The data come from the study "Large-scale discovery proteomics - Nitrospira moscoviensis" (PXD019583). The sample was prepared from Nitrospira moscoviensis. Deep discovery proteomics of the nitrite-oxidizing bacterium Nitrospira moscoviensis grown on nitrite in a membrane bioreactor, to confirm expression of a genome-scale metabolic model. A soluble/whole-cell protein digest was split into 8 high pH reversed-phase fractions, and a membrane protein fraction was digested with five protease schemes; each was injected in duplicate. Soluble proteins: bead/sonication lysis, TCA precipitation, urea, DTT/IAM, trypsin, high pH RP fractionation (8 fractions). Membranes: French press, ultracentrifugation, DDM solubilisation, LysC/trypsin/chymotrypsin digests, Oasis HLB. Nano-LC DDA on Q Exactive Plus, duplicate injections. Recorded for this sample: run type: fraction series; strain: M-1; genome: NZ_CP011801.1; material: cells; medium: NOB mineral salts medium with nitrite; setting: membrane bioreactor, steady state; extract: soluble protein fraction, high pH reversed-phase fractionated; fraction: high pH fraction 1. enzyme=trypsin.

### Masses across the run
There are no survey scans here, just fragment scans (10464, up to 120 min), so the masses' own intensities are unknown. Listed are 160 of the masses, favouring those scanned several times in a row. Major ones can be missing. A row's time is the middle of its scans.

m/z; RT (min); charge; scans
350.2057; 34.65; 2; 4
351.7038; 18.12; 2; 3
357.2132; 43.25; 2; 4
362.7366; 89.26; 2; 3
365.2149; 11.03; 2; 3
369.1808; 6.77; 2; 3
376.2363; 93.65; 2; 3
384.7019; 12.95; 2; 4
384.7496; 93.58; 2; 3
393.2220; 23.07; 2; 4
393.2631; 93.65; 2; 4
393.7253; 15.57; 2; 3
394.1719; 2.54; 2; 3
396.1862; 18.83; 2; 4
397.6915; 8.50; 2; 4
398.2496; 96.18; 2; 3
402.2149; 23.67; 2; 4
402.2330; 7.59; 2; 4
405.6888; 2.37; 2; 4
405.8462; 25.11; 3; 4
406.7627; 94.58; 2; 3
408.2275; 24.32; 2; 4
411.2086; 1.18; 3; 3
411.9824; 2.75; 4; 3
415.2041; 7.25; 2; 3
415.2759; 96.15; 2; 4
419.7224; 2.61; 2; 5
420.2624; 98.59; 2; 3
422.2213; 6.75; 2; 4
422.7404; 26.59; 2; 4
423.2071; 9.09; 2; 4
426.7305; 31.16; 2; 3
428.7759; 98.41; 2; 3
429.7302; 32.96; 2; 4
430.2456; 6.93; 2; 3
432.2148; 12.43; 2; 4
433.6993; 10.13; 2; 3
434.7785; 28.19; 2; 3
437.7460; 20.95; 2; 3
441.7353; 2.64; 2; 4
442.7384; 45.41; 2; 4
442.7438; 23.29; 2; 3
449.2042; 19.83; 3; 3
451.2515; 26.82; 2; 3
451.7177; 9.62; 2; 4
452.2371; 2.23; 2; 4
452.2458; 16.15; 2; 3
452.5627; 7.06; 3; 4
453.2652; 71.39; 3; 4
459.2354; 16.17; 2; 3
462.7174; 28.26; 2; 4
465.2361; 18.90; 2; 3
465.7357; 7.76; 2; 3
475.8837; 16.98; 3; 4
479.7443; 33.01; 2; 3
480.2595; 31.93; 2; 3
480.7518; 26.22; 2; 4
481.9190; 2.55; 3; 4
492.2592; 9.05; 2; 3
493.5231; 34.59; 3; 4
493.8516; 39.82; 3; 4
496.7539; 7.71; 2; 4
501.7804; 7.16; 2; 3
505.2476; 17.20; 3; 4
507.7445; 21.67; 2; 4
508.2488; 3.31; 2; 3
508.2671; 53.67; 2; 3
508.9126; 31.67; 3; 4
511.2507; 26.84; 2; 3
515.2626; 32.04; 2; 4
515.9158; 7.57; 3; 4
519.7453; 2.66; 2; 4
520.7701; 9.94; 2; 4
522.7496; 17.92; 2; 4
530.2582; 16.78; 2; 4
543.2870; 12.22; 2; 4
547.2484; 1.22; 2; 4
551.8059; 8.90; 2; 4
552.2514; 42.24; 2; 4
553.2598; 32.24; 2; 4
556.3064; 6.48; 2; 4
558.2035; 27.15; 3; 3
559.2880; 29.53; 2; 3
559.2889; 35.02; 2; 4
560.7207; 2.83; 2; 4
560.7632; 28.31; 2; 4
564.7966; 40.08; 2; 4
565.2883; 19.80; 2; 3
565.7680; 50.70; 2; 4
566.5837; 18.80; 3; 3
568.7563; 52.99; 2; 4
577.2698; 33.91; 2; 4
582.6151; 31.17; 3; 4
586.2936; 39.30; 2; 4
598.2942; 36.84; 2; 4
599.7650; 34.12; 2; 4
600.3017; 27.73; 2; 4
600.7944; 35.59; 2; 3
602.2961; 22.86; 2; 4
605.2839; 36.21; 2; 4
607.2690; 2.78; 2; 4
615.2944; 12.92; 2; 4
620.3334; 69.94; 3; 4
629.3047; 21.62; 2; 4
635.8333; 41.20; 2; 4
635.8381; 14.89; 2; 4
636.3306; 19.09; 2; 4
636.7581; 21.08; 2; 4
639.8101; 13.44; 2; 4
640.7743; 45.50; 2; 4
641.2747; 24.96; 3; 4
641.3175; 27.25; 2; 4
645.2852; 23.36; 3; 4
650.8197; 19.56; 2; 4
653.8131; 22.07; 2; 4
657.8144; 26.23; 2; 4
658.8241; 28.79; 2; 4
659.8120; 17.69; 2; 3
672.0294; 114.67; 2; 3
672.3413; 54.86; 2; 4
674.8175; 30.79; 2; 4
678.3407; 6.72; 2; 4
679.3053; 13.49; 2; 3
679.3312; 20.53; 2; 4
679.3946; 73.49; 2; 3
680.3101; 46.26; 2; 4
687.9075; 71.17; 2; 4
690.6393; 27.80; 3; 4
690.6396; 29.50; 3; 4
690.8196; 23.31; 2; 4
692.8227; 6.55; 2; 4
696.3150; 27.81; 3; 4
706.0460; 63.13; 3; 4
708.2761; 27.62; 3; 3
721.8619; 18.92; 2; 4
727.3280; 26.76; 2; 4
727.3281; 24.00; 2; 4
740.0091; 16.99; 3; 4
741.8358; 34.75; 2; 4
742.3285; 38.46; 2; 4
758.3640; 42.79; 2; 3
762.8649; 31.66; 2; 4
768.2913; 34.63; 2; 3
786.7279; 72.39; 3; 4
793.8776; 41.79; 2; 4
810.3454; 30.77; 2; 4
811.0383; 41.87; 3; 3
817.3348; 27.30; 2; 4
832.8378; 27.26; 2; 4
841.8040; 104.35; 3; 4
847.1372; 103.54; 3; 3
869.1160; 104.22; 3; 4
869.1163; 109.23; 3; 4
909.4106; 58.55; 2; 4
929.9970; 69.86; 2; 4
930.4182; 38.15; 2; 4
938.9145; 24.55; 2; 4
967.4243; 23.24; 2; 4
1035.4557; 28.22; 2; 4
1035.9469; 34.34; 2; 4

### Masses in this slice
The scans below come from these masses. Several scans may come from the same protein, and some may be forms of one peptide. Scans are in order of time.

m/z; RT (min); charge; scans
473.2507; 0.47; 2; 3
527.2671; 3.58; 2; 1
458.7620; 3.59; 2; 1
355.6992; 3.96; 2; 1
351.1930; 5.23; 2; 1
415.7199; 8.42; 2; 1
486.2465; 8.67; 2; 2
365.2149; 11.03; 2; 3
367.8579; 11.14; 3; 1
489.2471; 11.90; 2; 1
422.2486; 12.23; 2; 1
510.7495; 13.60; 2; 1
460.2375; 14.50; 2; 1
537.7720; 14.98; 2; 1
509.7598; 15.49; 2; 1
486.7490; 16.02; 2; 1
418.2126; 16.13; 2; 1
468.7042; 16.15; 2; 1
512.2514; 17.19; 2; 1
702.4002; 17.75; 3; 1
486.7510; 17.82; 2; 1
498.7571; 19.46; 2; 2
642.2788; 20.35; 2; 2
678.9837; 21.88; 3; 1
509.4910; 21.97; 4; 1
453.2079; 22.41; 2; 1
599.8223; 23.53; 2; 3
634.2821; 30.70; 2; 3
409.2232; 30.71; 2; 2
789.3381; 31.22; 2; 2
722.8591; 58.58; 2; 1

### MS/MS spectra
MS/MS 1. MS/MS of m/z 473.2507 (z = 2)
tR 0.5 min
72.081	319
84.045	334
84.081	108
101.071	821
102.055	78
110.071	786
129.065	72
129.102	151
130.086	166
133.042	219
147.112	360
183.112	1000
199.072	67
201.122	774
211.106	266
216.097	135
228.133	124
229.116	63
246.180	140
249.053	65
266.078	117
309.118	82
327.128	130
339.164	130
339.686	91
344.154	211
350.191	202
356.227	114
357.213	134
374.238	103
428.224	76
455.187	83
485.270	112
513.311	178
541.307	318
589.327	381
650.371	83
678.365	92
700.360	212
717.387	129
Fragment ions:
* 147.112 = y1
* 246.180 = y2
* 374.238 = y3
* 589.327 = y5
* 717.387 = y6
* 229.116 = b2
* 129.102 = y1-18
* 130.086 = y1-17
* 356.227 = y3-18
* 357.213 = y3-17
* 485.270 = y4-17
* 700.360 = y6-17
* 350.191 = y6-18^2
* 211.106 = b2-18
* 339.164 = b3-18
* 102.055 = a1
* 201.122 = a2
* 344.154 = int(QSQ)
* 72.081 = Imm-V
* 84.045 = Imm-E-18
* 84.081 = Imm-K-17
* 101.071 = Imm-Q
Putative IDs:
1. EVQSQQVK | 0.99
Protein: Appr-1-p processing enzyme family protein (NITMOv2_0033, A0A0K2G7B8)

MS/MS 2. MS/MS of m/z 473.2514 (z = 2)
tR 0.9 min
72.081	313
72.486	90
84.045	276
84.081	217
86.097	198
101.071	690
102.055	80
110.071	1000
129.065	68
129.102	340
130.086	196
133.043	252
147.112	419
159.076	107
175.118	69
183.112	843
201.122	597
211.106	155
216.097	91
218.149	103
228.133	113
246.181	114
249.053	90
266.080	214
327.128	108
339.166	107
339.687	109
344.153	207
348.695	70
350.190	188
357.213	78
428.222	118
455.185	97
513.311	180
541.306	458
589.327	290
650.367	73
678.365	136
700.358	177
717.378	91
Same precursor as scan 1 and at about the same time. Recurring here: that scan's y1, y2, y5 and y6.
Fragment ions:
* 147.112 = y1
* 246.181 = y2
* 589.327 = y5
* 717.378 = y6
* 129.102 = y1-18
* 130.086 = y1-17
* 357.213 = y3-17
* 700.358 = y6-17
* 350.190 = y6-18^2
* 211.106 = b2-18
* 339.166 = b3-18
* 102.055 = a1
* 201.122 = a2
* 72.081 = Imm-V
* 84.045 = Imm-E-18
* 84.081 = Imm-K-17
* 101.071 = Imm-Q
Putative IDs:
1. EVQSQQVK | 0.98
Protein: Appr-1-p processing enzyme family protein (NITMOv2_0033, A0A0K2G7B8)

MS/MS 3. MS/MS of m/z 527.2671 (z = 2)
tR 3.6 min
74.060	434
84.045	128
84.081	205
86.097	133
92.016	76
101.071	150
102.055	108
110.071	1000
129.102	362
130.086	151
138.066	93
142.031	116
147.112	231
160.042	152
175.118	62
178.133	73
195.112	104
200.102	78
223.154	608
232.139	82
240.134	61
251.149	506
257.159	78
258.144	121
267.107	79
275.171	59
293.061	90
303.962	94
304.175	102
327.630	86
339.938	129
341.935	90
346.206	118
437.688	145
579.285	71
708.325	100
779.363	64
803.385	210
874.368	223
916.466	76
Fragment ions:
* 147.112 = y1
* 275.171 = y2
* 346.206 = y3
* 803.385 = y7
* 916.466 = y8
* 251.149 = b2
* 579.285 = b5
* 708.325 = b6
* 779.363 = b7
* 129.102 = y1-18
* 130.086 = y1-17
* 257.159 = y2-18
* 258.144 = y2-17
* 304.175 = b3-18
* 223.154 = a2
* 200.102 = int(AQ)
* 84.045 = Imm-E-18
* 84.081 = Imm-K-17
* 86.097 = Imm-L/I
* 101.071 = Imm-Q
* 102.055 = Imm-E
* 110.071 = Imm-H
Putative IDs:
1. HLAQEEAQK | 0.99
Protein: ATP-dependent protease ATPase subunit HslU (hslU, A0A0K2G716)

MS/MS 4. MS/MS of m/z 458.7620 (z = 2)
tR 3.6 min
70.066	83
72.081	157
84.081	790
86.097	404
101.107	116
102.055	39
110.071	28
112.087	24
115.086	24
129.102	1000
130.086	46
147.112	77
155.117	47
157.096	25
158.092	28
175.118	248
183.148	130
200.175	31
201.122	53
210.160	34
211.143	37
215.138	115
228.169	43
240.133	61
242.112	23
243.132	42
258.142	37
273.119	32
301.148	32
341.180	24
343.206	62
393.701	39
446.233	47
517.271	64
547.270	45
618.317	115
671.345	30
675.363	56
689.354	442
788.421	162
Fragment ions:
* 175.118 = y1
* 446.233 = y4
* 517.271 = y5
* 618.317 = y6
* 689.354 = y7
* 788.421 = y8
* 228.169 = b2
* 158.092 = y1-17
* 273.119 = y2-17
* 301.148 = y6-17^2
* 671.345 = y7-18
* 210.160 = b2-18
* 211.143 = b2-17
* 101.107 = a1
* 200.175 = a2
* 72.081 = Imm-V
* 84.081 = Imm-K-17
* 112.087 = Imm-R-17
Putative IDs:
1. KVATAGVDR | 0.99
Protein: Bifunctional uridylyltransferase/uridylyl-removing enzyme (glnD, A0A0K2GAR8)

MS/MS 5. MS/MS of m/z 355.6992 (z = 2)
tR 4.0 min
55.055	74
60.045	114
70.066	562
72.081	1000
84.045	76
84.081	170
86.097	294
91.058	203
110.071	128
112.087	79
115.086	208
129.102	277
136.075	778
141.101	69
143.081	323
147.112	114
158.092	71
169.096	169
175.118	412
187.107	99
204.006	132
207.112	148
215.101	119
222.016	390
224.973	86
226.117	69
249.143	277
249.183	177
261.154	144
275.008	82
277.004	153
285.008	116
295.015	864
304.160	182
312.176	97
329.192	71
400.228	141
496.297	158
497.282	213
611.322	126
Fragment ions:
* 175.118 = y1
* 329.192 = y3
* 400.228 = y4
* 497.282 = y5
* 249.143 = y5^2
* 143.081 = b2
* 158.092 = y1-17
* 115.086 = a2
* 226.117 = int(PAG)
* 70.066 = Imm-P
* 112.087 = Imm-R-17
Putative IDs:
1. AAAPAGPR | 0.98
Protein: BNR repeat protein (NITMOv2_0429, A0A0K2G7F3)

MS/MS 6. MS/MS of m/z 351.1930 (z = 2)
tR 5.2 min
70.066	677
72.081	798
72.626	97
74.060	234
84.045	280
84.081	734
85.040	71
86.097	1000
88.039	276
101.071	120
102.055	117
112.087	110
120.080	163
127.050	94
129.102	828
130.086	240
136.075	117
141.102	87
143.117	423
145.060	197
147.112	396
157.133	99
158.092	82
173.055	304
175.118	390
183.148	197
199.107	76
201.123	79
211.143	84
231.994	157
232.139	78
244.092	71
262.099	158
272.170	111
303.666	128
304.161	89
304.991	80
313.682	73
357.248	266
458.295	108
Fragment ions:
* 147.112 = y1
* 357.248 = y3
* 458.295 = y4
* 173.055 = b2
* 244.092 = b3
* 129.102 = y1-18
* 130.086 = y1-17
* 88.039 = a1
* 145.060 = a2
* 70.066 = Imm-P
* 74.060 = Imm-T
* 84.081 = Imm-K-17
* 86.097 = Imm-L/I
Putative IDs:
1. DGATPIK | 0.60
Protein: Uncharacterized protein (NITMOv2_3817, A0A0K2GHU9), if the peptide is right

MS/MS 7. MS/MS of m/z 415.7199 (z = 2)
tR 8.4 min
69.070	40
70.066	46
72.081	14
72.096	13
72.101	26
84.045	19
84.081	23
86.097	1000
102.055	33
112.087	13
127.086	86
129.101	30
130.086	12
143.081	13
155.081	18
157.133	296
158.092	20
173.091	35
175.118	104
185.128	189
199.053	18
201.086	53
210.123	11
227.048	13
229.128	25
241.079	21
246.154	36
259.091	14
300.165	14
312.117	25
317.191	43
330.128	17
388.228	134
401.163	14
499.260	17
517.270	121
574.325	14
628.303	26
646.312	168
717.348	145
Fragment ions:
* 175.118 = y1
* 246.154 = y2
* 317.191 = y3
* 388.228 = y4
* 517.270 = y5
* 646.312 = y6
* 717.348 = y7
* 185.128 = b2
* 158.092 = y1-17
* 229.128 = y2-17
* 300.165 = y3-17
* 499.260 = y5-18
* 628.303 = y6-18
* 157.133 = a2
* 143.081 = int(AA)
* 173.091 = int(AE-28)
* 201.086 = int(AE)
* 241.079 = int(EE-18)
* 259.091 = int(EE)
* 312.117 = int(AEE-18)
* 330.128 = int(AEE)
* 401.163 = int(AEEA)
* 84.045 = Imm-E-18
* 86.097 = Imm-L/I
* 102.055 = Imm-E
* 112.087 = Imm-R-17
Putative IDs:
1. IAEEAAAR | 0.99
Protein: Bifunctional uridylyltransferase/uridylyl-removing enzyme (glnD, A0A0K2GAR8)

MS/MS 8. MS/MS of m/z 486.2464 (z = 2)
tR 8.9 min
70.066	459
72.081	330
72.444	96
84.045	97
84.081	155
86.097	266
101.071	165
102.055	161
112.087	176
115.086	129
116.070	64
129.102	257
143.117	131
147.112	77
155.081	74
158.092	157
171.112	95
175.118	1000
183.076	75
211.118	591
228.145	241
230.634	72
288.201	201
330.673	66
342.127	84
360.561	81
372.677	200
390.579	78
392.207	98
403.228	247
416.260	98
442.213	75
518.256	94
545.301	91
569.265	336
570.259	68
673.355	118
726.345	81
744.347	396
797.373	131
Fragment ions:
* 175.118 = y1
* 403.228 = y3
* 518.256 = y4
* 744.347 = y6
* 372.677 = y6^2
* 228.145 = b2
* 569.265 = b5
* 797.373 = b7
* 158.092 = y1-17
* 726.345 = y6-18
* 442.213 = y7-17^2
* 211.118 = b2-17
* 342.127 = int(PED)
* 70.066 = Imm-P
* 84.045 = Imm-E-18
* 86.097 = Imm-L/I
* 102.055 = Imm-E
* 112.087 = Imm-R-17
Putative IDs:
1. ARPEDIDR | 0.98
Protein: 2-isopropylmalate synthase (leuA, A0A0K2G8K3)

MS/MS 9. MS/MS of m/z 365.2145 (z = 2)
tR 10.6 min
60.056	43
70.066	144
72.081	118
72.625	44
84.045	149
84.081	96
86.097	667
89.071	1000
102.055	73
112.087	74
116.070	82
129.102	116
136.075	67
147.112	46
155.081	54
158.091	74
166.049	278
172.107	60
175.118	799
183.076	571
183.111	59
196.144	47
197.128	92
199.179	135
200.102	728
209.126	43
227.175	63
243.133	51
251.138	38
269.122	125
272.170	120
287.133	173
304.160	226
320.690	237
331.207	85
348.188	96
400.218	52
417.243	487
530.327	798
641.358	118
Fragment ions: none made
Putative IDs: unassigned

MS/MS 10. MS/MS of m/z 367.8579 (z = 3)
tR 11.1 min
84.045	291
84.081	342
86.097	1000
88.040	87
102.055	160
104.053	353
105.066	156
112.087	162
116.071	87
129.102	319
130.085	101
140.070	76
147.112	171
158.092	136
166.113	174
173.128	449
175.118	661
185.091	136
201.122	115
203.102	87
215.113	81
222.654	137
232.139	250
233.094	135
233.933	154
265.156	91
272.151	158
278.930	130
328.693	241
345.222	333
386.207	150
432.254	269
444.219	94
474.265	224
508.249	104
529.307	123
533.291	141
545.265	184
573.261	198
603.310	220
Fragment ions:
* 175.118 = y1
* 232.139 = y2
* 345.222 = y3
* 432.254 = y4
* 529.307 = y5
* 265.156 = y5^2
* 444.219 = b4
* 573.261 = b5
* 158.092 = y1-17
* 215.113 = y2-17
* 203.102 = a2
* 545.265 = a5
* 84.045 = Imm-E-18
* 86.097 = Imm-L/I
* 102.055 = Imm-E
* 112.087 = Imm-R-17
Putative IDs:
1. TERGEPSIGR | 0.99
Protein: Uncharacterized protein (NITMOv2_4610, A0A0K2GK49)

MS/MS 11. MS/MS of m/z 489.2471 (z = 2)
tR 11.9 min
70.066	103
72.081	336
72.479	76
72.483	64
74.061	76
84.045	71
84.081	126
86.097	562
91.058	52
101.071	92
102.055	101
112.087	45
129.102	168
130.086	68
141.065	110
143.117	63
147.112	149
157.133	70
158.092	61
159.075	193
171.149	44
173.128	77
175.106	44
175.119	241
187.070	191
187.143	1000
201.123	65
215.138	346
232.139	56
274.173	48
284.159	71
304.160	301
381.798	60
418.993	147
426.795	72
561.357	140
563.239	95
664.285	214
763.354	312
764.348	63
Fragment ions:
* 175.119 = y1
* 304.160 = y2
* 563.239 = y5
* 664.285 = y6
* 763.354 = y7
* 215.138 = b2
* 158.092 = y1-17
* 74.061 = a1
* 187.143 = a2
* 173.128 = int(VT-28)
* 201.123 = int(VT)
* 72.081 = Imm-V
* 84.045 = Imm-E-18
* 86.097 = Imm-L/I
* 102.055 = Imm-E
* 112.087 = Imm-R-17
Putative IDs:
1. TIVTSGDER | 0.99
Protein: Acetolactate synthase small subunit (ilvH, A0A0K2G8V2)

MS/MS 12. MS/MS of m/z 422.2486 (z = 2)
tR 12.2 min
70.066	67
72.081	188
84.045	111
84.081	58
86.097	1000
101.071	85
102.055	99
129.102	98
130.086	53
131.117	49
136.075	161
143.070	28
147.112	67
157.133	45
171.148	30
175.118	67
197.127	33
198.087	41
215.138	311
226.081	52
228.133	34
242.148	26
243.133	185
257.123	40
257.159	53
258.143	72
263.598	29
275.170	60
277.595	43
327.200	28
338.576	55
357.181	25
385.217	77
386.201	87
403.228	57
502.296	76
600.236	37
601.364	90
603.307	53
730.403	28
Fragment ions:
* 147.112 = y1
* 275.170 = y2
* 403.228 = y3
* 502.296 = y4
* 601.364 = y5
* 730.403 = y6
* 243.133 = b2
* 129.102 = y1-18
* 130.086 = y1-17
* 257.159 = y2-18
* 258.143 = y2-17
* 385.217 = y3-18
* 386.201 = y3-17
* 215.138 = a2
* 228.133 = int(VQ)
* 257.123 = int(QQ)
* 327.200 = int(VVQ)
* 72.081 = Imm-V
* 84.045 = Imm-E-18
* 84.081 = Imm-K-17
* 86.097 = Imm-L/I
* 101.071 = Imm-Q
* 102.055 = Imm-E
Putative IDs:
1. LEVVQQK | 0.99
Protein: ATP-dependent protease ATPase subunit HslU (hslU, A0A0K2G716)

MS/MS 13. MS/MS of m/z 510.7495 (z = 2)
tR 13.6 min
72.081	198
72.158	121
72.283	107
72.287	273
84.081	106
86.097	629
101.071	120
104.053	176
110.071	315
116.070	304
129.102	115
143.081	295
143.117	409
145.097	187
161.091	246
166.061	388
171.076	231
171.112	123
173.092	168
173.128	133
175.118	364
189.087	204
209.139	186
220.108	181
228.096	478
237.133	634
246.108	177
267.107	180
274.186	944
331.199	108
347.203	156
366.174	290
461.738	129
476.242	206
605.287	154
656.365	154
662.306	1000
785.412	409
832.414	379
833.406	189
Fragment ions:
* 175.118 = y1
* 347.203 = y3
* 476.242 = y4
* 605.287 = y5
* 662.306 = y6
* 832.414 = y8
* 189.087 = b2
* 246.108 = b3
* 171.076 = b2-18
* 228.096 = b3-18
* 161.091 = a2
* 86.097 = Imm-L/I
Putative IDs:
1. STGIGEETAR | 0.99
Protein: Putative ATP-dependent DNA helicase Lhr (NITMOv2_1042, A0A0K2G950)

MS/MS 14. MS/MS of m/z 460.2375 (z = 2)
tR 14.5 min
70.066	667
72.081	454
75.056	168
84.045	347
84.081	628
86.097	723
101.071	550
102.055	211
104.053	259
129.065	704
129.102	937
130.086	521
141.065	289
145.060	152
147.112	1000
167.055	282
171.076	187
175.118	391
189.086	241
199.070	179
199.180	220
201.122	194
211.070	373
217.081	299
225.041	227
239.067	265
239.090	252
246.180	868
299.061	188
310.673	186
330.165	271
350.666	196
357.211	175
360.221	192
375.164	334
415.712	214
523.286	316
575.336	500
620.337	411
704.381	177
Fragment ions:
* 147.112 = y1
* 246.180 = y2
* 575.336 = y5
* 704.381 = y6
* 129.065 = b2
* 129.102 = y1-18
* 130.086 = y1-17
* 357.211 = y3-18
* 415.712 = y8-18^2
* 101.071 = a2
* 330.165 = int(ESL)
* 72.081 = Imm-V
* 84.045 = Imm-E-18
* 84.081 = Imm-K-17
* 86.097 = Imm-L/I
* 102.055 = Imm-E
Putative IDs:
1. AGSESLEVK | 0.99
Protein: Putative Nudix hydrolase, MutT family (NITMOv2_2319, A0A0K2GCZ2)

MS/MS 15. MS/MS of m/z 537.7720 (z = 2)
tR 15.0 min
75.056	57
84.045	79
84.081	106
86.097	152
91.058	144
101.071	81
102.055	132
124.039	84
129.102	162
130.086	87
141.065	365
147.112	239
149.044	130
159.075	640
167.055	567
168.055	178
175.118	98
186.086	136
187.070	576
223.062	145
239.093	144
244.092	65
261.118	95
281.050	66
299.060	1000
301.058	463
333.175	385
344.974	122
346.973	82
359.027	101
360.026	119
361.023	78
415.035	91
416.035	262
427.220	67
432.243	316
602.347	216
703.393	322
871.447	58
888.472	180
Fragment ions:
* 147.112 = y1
* 333.175 = y3
* 432.243 = y4
* 602.347 = y6
* 703.393 = y7
* 888.472 = y9
* 187.070 = b2
* 244.092 = b3
* 129.102 = y1-18
* 130.086 = y1-17
* 871.447 = y9-17
* 159.075 = a2
* 84.045 = Imm-E-18
* 84.081 = Imm-K-17
* 86.097 = Imm-L/I
* 101.071 = Imm-Q
* 102.055 = Imm-E
Putative IDs:
1. GEGQTGIVGEK | 0.99
Protein: Uncharacterized protein (NITMOv2_4610, A0A0K2GK49)

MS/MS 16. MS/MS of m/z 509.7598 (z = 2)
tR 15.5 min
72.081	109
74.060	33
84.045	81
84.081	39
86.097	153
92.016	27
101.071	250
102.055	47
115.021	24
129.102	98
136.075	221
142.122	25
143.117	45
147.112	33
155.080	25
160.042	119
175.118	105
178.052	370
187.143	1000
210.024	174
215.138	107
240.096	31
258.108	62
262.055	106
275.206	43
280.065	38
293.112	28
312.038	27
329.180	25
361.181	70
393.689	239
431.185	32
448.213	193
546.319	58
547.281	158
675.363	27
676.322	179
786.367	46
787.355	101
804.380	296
Fragment ions:
* 175.118 = y1
* 361.181 = y3
* 448.213 = y4
* 547.281 = y5
* 676.322 = y6
* 804.380 = y7
* 215.138 = b2
* 431.185 = y4-17
* 786.367 = y7-18
* 787.355 = y7-17
* 393.689 = y7-18^2
* 74.060 = a1
* 187.143 = a2
* 240.096 = int(QE-18)
* 258.108 = int(QE)
* 72.081 = Imm-V
* 84.045 = Imm-E-18
* 86.097 = Imm-L/I
* 101.071 = Imm-Q
* 102.055 = Imm-E
Putative IDs:
1. TIQEVSGER | 0.99
Protein: Bifunctional uridylyltransferase/uridylyl-removing enzyme (glnD, A0A0K2GAR8)

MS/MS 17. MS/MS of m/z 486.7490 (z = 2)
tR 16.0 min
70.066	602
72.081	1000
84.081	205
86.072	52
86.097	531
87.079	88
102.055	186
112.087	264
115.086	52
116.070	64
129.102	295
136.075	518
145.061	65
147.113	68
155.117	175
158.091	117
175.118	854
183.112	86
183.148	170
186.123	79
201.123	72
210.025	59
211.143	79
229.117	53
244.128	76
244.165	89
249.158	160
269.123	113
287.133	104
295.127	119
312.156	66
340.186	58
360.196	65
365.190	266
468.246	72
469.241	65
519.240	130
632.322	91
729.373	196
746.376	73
Fragment ions:
* 147.113 = y1
* 519.240 = y4
* 632.322 = y5
* 729.373 = y6
* 365.190 = y6^2
* 145.061 = b2
* 244.128 = b3
* 129.102 = y1-18
* 183.148 = int(PI-28)
* 211.143 = int(PI)
* 340.186 = int(PIE)
* 468.246 = int(PIEQ)
* 70.066 = Imm-P
* 72.081 = Imm-V
* 84.081 = Imm-K-17
* 86.097 = Imm-L/I
* 102.055 = Imm-E
Putative IDs:
1. SGVPIEQDK | 0.95
Protein: Arginine biosynthesis bifunctional protein ArgJ (argJ, A0A0K2GBD1)

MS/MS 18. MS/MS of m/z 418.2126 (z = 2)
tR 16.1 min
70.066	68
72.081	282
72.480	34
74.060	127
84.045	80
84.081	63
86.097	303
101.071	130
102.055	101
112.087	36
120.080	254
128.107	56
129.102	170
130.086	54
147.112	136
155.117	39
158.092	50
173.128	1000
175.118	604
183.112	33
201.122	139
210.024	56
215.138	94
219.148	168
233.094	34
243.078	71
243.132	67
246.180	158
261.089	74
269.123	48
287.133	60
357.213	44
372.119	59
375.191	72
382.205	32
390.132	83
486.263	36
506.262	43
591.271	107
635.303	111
Fragment ions:
* 147.112 = y1
* 246.180 = y2
* 506.262 = y4
* 635.303 = y5
* 201.122 = b2
* 129.102 = y1-18
* 130.086 = y1-17
* 357.213 = y3-18
* 183.112 = b2-18
* 74.060 = a1
* 173.128 = a2
* 233.094 = int(EM-28)
* 243.078 = int(EM-18)
* 261.089 = int(EM)
* 372.119 = int(EME-18)
* 390.132 = int(EME)
* 72.081 = Imm-V
* 84.045 = Imm-E-18
* 84.081 = Imm-K-17
* 102.055 = Imm-E
Putative IDs:
1. TVEMEVK | 0.80
Protein: ATP-dependent protease ATPase subunit HslU (hslU, A0A0K2G716), if the peptide is right

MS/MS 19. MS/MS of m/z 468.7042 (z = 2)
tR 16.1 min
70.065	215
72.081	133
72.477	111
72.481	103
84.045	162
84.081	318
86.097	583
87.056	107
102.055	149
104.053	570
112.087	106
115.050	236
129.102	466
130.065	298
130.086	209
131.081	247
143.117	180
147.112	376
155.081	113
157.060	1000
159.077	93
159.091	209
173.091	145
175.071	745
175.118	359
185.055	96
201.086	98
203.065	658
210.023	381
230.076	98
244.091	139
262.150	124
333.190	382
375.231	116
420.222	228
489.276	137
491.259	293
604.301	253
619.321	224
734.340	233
Fragment ions:
* 147.112 = y1
* 333.190 = y2
* 420.222 = y3
* 491.259 = y4
* 619.321 = y6
* 734.340 = y7
* 203.065 = b2
* 129.102 = y1-18
* 130.086 = y1-17
* 185.055 = b2-18
* 175.071 = a2
* 244.091 = int(DGA)
* 84.081 = Imm-K-17
* 159.091 = Imm-W
Putative IDs:
1. SDDGAASWK | 0.99
Protein: BNR repeat protein (NITMOv2_0429, A0A0K2G7F3)

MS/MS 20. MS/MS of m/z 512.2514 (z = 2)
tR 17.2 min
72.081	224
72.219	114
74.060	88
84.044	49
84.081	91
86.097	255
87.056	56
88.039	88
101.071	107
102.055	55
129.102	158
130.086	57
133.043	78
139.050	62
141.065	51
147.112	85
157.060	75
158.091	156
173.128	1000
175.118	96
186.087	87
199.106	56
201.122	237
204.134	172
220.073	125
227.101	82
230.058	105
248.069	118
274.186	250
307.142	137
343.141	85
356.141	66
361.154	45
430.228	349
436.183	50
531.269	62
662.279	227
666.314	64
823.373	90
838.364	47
Fragment ions:
* 147.112 = y1
* 204.134 = y2
* 430.228 = y4
* 531.269 = y5
* 823.373 = y7
* 201.122 = b2
* 129.102 = y1-18
* 130.086 = y1-17
* 74.060 = a1
* 173.128 = a2
* 199.106 = int(TP)
* 227.101 = int(PE)
* 72.081 = Imm-V
* 84.044 = Imm-E-18
* 84.081 = Imm-K-17
* 102.055 = Imm-E
Putative IDs:
1. TVEYTPEGK | 0.99
Protein: Cytochrome P460 domain-containing protein (NITMOv2_0107, A0A0K2G7G9)

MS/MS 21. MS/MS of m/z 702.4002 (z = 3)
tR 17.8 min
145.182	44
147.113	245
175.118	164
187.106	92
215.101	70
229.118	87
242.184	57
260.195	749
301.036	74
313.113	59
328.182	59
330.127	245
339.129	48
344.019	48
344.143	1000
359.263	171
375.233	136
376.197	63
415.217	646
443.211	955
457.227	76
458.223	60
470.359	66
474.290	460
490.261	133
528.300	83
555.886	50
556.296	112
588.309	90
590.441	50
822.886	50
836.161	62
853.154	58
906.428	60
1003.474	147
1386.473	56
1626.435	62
Fragment ions: none made
Putative IDs: no confident match

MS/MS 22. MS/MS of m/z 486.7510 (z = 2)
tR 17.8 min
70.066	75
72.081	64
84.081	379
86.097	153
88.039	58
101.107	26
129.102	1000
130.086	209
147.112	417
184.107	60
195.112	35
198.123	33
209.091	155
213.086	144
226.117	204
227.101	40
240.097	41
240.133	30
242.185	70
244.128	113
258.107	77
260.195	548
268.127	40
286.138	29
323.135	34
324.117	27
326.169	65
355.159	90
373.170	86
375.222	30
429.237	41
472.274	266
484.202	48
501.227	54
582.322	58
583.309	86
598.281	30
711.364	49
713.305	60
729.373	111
Same precursor as scan 17, but 2 min later. The peaks in common include that scan's b3, y1 and y6.
Fragment ions:
* 147.112 = y1
* 729.373 = y6
* 244.128 = b3
* 583.309 = b6
* 711.364 = b7
* 129.102 = y1-18
* 130.086 = y1-17
* 373.170 = y3-17
* 501.227 = y4-18
* 226.117 = b3-18
* 70.066 = Imm-P
* 72.081 = Imm-V
* 84.081 = Imm-K-17
* 86.097 = Imm-L/I
* 88.039 = Imm-D
* 101.107 = Imm-K
Putative IDs:
1. SGVPIEQDK | 0.98
Protein: Arginine biosynthesis bifunctional protein ArgJ (argJ, A0A0K2GBD1)

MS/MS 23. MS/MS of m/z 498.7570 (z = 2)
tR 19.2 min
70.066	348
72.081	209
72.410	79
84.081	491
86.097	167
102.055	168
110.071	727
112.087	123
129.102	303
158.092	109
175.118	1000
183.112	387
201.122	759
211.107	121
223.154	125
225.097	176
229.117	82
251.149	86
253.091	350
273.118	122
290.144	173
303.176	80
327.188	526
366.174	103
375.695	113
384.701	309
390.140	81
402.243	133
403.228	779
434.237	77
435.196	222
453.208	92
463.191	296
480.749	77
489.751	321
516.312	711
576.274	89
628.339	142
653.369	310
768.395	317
Fragment ions:
* 175.118 = y1
* 290.144 = y2
* 403.228 = y3
* 516.312 = y4
* 653.369 = y5
* 327.188 = y5^2
* 768.395 = y6
* 384.701 = y6^2
* 434.237 = y7^2
* 229.117 = b2
* 158.092 = y1-17
* 273.118 = y2-17
* 375.695 = y6-18^2
* 211.107 = b2-18
* 463.191 = b4-18
* 576.274 = b5-18
* 102.055 = a1
* 201.122 = a2
* 489.751 = p-18^2
* 223.154 = int(HI-28)
* 225.097 = int(DH-28)
* 251.149 = int(HI)
* 253.091 = int(DH)
* 366.174 = int(DHI)
* 72.081 = Imm-V
* 86.097 = Imm-L/I
* 110.071 = Imm-H
* 112.087 = Imm-R-17
Putative IDs:
1. EVDHIIDR | 0.99
Protein: Phospho-2-dehydro-3-deoxyheptonate aldolase (aroF, A0A0K2G860)

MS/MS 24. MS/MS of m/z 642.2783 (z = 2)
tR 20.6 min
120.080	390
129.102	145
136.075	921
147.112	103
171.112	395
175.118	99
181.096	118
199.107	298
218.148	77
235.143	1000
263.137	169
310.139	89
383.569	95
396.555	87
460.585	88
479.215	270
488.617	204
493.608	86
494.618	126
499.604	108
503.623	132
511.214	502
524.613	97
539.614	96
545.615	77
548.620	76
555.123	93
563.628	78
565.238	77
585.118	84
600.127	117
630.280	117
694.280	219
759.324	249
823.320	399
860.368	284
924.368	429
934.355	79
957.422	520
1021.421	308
Fragment ions:
* 175.118 = y1
* 565.238 = y4
* 694.280 = y5
* 823.320 = y6
* 924.368 = y7
* 1021.421 = y8
* 511.214 = y8^2
* 263.137 = b2
* 630.280 = y5-64
* 759.324 = y6-64
* 860.368 = y7-64
* 957.422 = y8-64
* 479.215 = y8-64^2
* 235.143 = a2
* 171.112 = int(PT-28)
* 181.096 = int(PT-18)
* 199.107 = int(PT)
* 136.075 = Imm-Y
Putative IDs:
1. YVPTEEEM(+15.99)NR | 0.99
Protein: Putative NHL repeat protein (NITMOv2_1342, A0A0K2G9Z7)

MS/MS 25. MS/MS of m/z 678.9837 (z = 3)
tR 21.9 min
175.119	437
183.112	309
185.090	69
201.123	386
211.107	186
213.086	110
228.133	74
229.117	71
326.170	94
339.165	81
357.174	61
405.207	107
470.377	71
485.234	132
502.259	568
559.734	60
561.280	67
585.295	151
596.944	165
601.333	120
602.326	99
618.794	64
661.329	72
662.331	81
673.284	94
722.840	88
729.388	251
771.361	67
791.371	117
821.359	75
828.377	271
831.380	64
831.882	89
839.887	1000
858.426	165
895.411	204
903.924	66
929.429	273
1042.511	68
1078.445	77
Fragment ions:
* 175.119 = y1
* 405.207 = y3
* 502.259 = y4
* 601.333 = y5
* 729.388 = y7
* 858.426 = y8
* 722.840 = y13^2
* 791.371 = y14^2
* 839.887 = y15^2
* 903.924 = y16^2
* 229.117 = b2
* 357.174 = b3
* 485.234 = y4-17
* 831.380 = y15-17^2
* 895.411 = y16-17^2
* 211.107 = b2-18
* 339.165 = b3-18
* 673.284 = b12-18^2
* 201.123 = a2
* 228.133 = int(VQ)
* 831.882 = y15-17^2 13C
Putative IDs:
1. EVQPHRDEGEEGAVPTER | 0.99
Protein: TonB-dependent receptor (NITMOv2_1614, A0A0K2GAR6)

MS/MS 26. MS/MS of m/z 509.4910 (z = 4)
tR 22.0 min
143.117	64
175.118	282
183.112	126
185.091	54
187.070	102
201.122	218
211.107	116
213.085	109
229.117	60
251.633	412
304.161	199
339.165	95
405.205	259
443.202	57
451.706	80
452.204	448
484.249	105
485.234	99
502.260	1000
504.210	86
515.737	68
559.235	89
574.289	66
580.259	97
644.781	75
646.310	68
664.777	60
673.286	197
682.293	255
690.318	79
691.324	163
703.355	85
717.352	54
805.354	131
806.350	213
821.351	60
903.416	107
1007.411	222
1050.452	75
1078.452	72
The same neutral mass as scan 25, at another charge and at about the same time. Shared peaks include that scan's b2, y1, y3 and y4.
Fragment ions:
* 175.118 = y1
* 304.161 = y2
* 405.205 = y3
* 502.260 = y4
* 251.633 = y4^2
* 644.781 = y12^2
* 229.117 = b2
* 682.293 = b12^2
* 484.249 = y4-18
* 485.234 = y4-17
* 211.107 = b2-18
* 339.165 = b3-18
* 515.737 = b9-18^2
* 580.259 = b10-18^2
* 673.286 = b12-18^2
* 201.122 = a2
* 187.070 = int(EG)
Putative IDs:
1. EVQPHRDEGEEGAVPTER | 0.90
Protein: TonB-dependent receptor (NITMOv2_1614, A0A0K2GAR6)

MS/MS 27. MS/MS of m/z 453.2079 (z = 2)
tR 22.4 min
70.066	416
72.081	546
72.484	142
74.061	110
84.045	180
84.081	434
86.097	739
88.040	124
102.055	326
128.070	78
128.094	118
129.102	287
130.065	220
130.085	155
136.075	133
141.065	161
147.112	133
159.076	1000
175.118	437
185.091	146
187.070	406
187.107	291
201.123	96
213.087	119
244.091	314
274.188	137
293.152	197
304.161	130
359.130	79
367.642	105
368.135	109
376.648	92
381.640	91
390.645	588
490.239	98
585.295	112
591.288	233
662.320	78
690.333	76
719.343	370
Fragment ions:
* 175.118 = y1
* 304.161 = y2
* 490.239 = y3
* 591.288 = y4
* 662.320 = y5
* 719.343 = y6
* 187.070 = b2
* 244.091 = b3
* 88.040 = a1
* 159.076 = a2
* 74.061 = Imm-T
* 84.045 = Imm-E-18
* 102.055 = Imm-E
Putative IDs:
1. DAGATWER | 0.99
Protein: BNR repeat protein (NITMOv2_0429, A0A0K2G7F3)

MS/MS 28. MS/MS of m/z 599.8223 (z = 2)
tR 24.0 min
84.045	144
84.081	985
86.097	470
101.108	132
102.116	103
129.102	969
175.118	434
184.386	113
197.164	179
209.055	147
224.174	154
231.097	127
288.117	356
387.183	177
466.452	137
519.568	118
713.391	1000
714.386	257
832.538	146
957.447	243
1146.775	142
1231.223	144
Fragment ions:
* 175.118 = y1
* 713.391 = y6
* 957.447 = y8
* 224.174 = b2-18
* 101.108 = a1
* 84.045 = Imm-E-18
* 84.081 = Imm-K-17
* 86.097 = Imm-L/I
Putative IDs:
1. KIEDPAQIER | 0.90
Protein: Bifunctional uridylyltransferase/uridylyl-removing enzyme (glnD, A0A0K2GAR8)

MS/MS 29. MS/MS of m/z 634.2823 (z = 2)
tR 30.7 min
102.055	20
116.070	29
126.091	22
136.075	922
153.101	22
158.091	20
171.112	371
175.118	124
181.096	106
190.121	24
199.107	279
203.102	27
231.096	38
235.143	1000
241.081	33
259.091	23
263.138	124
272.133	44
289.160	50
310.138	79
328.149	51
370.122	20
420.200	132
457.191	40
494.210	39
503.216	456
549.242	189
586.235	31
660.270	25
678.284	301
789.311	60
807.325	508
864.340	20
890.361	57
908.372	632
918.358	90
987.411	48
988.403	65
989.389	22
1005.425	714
Compared with scan 24, the neutral mass is about 15.99 Da lighter. The peaks in common include scan 24's b2 and y1. Shifted by that mass: scan 24's y4 to 549.242, y5 to 678.284, y6 to 807.325, y7 to 908.372, y8 to 1005.425.
Fragment ions:
* 175.118 = y1
* 289.160 = y2
* 420.200 = y3
* 549.242 = y4
* 678.284 = y5
* 807.325 = y6
* 908.372 = y7
* 1005.425 = y8
* 503.216 = y8^2
* 263.138 = b2
* 158.091 = y1-17
* 272.133 = y2-17
* 660.270 = y5-18
* 789.311 = y6-18
* 890.361 = y7-18
* 987.411 = y8-18
* 988.403 = y8-17
* 494.210 = y8-18^2
* 235.143 = a2
* 171.112 = int(PT-28)
* 181.096 = int(PT-18)
* 199.107 = int(PT)
* 203.102 = int(TE-28)
* 231.096 = int(TE)
* 241.081 = int(EE-18)
* 259.091 = int(EE)
* 310.138 = int(PTE-18)
* 328.149 = int(PTE)
* 457.191 = int(PTEE)
* 586.235 = int(PTEEE)
* 102.055 = Imm-E
* 136.075 = Imm-Y
Putative IDs:
1. YVPTEEEMNR | 0.99
Protein: Putative NHL repeat protein (NITMOv2_1342, A0A0K2G9Z7)

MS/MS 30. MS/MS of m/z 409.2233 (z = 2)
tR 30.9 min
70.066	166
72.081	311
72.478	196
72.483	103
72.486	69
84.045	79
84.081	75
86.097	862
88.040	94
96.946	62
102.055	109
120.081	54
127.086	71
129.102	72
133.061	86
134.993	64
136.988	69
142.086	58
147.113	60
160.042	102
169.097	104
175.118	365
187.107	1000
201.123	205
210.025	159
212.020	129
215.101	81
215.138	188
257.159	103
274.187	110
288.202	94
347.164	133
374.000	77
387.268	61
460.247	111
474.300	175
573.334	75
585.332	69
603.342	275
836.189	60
Fragment ions:
* 175.118 = y1
* 274.187 = y2
* 387.268 = y3
* 474.300 = y4
* 603.342 = y5
* 215.101 = b2
* 257.159 = y2-17
* 585.332 = y5-18
* 88.040 = a1
* 187.107 = a2
* 201.123 = int(SI)
* 72.081 = Imm-V
* 84.045 = Imm-E-18
* 86.097 = Imm-L/I
* 102.055 = Imm-E
Putative IDs:
1. DVESIVR | 0.90
Protein: ATP-dependent protease ATPase subunit HslU (hslU, A0A0K2G716)

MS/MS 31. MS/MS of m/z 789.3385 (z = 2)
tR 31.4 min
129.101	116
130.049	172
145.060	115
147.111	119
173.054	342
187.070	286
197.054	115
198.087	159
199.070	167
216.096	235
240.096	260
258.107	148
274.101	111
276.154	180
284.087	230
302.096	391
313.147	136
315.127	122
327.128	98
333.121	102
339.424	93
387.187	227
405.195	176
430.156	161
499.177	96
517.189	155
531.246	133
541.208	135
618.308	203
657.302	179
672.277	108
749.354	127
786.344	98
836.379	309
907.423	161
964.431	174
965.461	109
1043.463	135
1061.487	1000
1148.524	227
Fragment ions:
* 147.111 = y1
* 276.154 = y2
* 405.195 = y3
* 618.308 = y5
* 749.354 = y6
* 836.379 = y7
* 907.423 = y8
* 964.431 = y9
* 1061.487 = y10
* 531.246 = y10^2
* 1148.524 = y11
* 173.054 = b2
* 302.096 = b3
* 430.156 = b4
* 517.189 = b5
* 129.101 = y1-18
* 387.187 = y3-18
* 1043.463 = y10-18
* 284.087 = b3-18
* 499.177 = b5-18
* 145.060 = a2
* 274.101 = a3
* 187.070 = int(GE)
* 198.087 = int(QS-18)
* 216.096 = int(QS)
* 240.096 = int(EQ-18)
* 258.107 = int(EQ)
* 313.147 = int(QSP)
* 315.127 = int(GEQ)
* 333.121 = int(SMN)
Putative IDs:
1. DGEQSPGASMNVEEK | 0.99
Protein: 2-isopropylmalate synthase (leuA, A0A0K2G8K3)

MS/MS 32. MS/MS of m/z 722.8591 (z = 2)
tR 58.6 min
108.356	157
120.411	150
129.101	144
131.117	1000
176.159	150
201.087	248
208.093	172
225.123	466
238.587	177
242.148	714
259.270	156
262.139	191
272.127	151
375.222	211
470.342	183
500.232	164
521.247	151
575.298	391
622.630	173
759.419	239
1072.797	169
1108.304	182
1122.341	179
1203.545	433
Fragment ions:
* 262.139 = y2
* 375.222 = y3
* 575.298 = y5
* 759.419 = y7
* 242.148 = b2
* 129.101 = y1-18
* 225.123 = b2-17
Putative IDs:
1. LQEDAEALAELDK | 0.90
Protein: Putative NHL repeat protein (NITMOv2_1342, A0A0K2G9Z7)

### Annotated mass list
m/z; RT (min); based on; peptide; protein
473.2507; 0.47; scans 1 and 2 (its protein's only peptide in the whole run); EVQSQQVK; Appr-1-p processing enzyme family protein (A0A0K2G7B8) (rests on one peptide)
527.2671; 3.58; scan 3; HLAQEEAQK; hslU
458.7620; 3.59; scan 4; KVATAGVDR; glnD
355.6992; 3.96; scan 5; AAAPAGPR; BNR repeat protein (A0A0K2G7F3)
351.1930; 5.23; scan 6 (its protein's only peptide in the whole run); DGATPIK (uncertain); Uncharacterized protein (A0A0K2GHU9), if the peptide is right (rests on one peptide)
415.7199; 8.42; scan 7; IAEEAAAR; glnD
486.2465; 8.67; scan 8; ARPEDIDR; leuA
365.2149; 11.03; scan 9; not assigned; -
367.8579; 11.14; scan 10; TERGEPSIGR; Uncharacterized protein (A0A0K2GK49)
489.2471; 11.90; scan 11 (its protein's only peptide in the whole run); TIVTSGDER; ilvH (rests on one peptide)
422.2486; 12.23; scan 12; LEVVQQK; hslU
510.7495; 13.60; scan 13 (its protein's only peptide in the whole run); STGIGEETAR; Putative ATP-dependent DNA helicase Lhr (A0A0K2G950) (rests on one peptide)
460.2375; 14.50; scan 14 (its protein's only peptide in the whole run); AGSESLEVK; Putative Nudix hydrolase, MutT family (A0A0K2GCZ2) (rests on one peptide)
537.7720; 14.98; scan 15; GEGQTGIVGEK; Uncharacterized protein (A0A0K2GK49)
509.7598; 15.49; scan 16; TIQEVSGER; glnD
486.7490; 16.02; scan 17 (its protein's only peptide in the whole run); SGVPIEQDK; argJ (rests on one peptide)
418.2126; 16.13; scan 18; TVEMEVK (uncertain); hslU, if the peptide is right
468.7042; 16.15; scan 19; SDDGAASWK; BNR repeat protein (A0A0K2G7F3)
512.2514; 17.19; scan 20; TVEYTPEGK; Cytochrome P460 domain-containing protein (A0A0K2G7G9)
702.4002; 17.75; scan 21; not assigned; -
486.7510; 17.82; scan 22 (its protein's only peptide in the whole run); SGVPIEQDK; argJ (rests on one peptide)
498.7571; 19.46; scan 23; EVDHIIDR; aroF
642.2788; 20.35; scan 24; YVPTEEEM(+15.99)NR; Putative NHL repeat protein (A0A0K2G9Z7)
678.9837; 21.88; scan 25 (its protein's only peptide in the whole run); EVQPHRDEGEEGAVPTER; TonB-dependent receptor (A0A0K2GAR6) (rests on one peptide)
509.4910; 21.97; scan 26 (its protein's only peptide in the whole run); EVQPHRDEGEEGAVPTER; TonB-dependent receptor (A0A0K2GAR6) (rests on one peptide)
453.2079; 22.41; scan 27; DAGATWER; BNR repeat protein (A0A0K2G7F3)
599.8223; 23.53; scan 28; KIEDPAQIER; glnD
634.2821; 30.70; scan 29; YVPTEEEMNR; Putative NHL repeat protein (A0A0K2G9Z7)
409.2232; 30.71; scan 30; DVESIVR; hslU
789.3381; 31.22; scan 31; DGEQSPGASMNVEEK; leuA
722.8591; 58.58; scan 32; LQEDAEALAELDK; Putative NHL repeat protein (A0A0K2G9Z7)

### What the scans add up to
- Scans 3, 12 and 30: 3 peptides of ATP-dependent protease ATPase subunit HslU (hslU, A0A0K2G716). These scans cover residues 107-113, 128-134 and 246-254 of its 465 residues. Scan 18 may belong here too.
- Scans 4, 7, 16 and 28: 4 peptides of Bifunctional uridylyltransferase/uridylyl-removing enzyme (glnD, A0A0K2GAR8). These scans cover residues 174-182, 518-525, 608-616 and 864-873 of its 891 residues.
- Scans 5, 19 and 27: 3 peptides of BNR repeat protein (NITMOv2_0429, A0A0K2G7F3). These scans cover residues 62-69, 192-200 and 345-352 of its 352 residues.
- Scans 8 and 31: 2 peptides of 2-isopropylmalate synthase (leuA, A0A0K2G8K3). These scans cover residues 14-28 and 76-83 of its 514 residues.
- Scans 10 and 15: 2 peptides of Uncharacterized protein (NITMOv2_4610, A0A0K2GK49). These scans cover residues 10-20 and 50-59 of its 64 residues.
- Scans 24, 29 and 32: 2 peptides of Putative NHL repeat protein (NITMOv2_1342, A0A0K2G9Z7). These scans cover residues 437-446 and 970-982 of its 989 residues.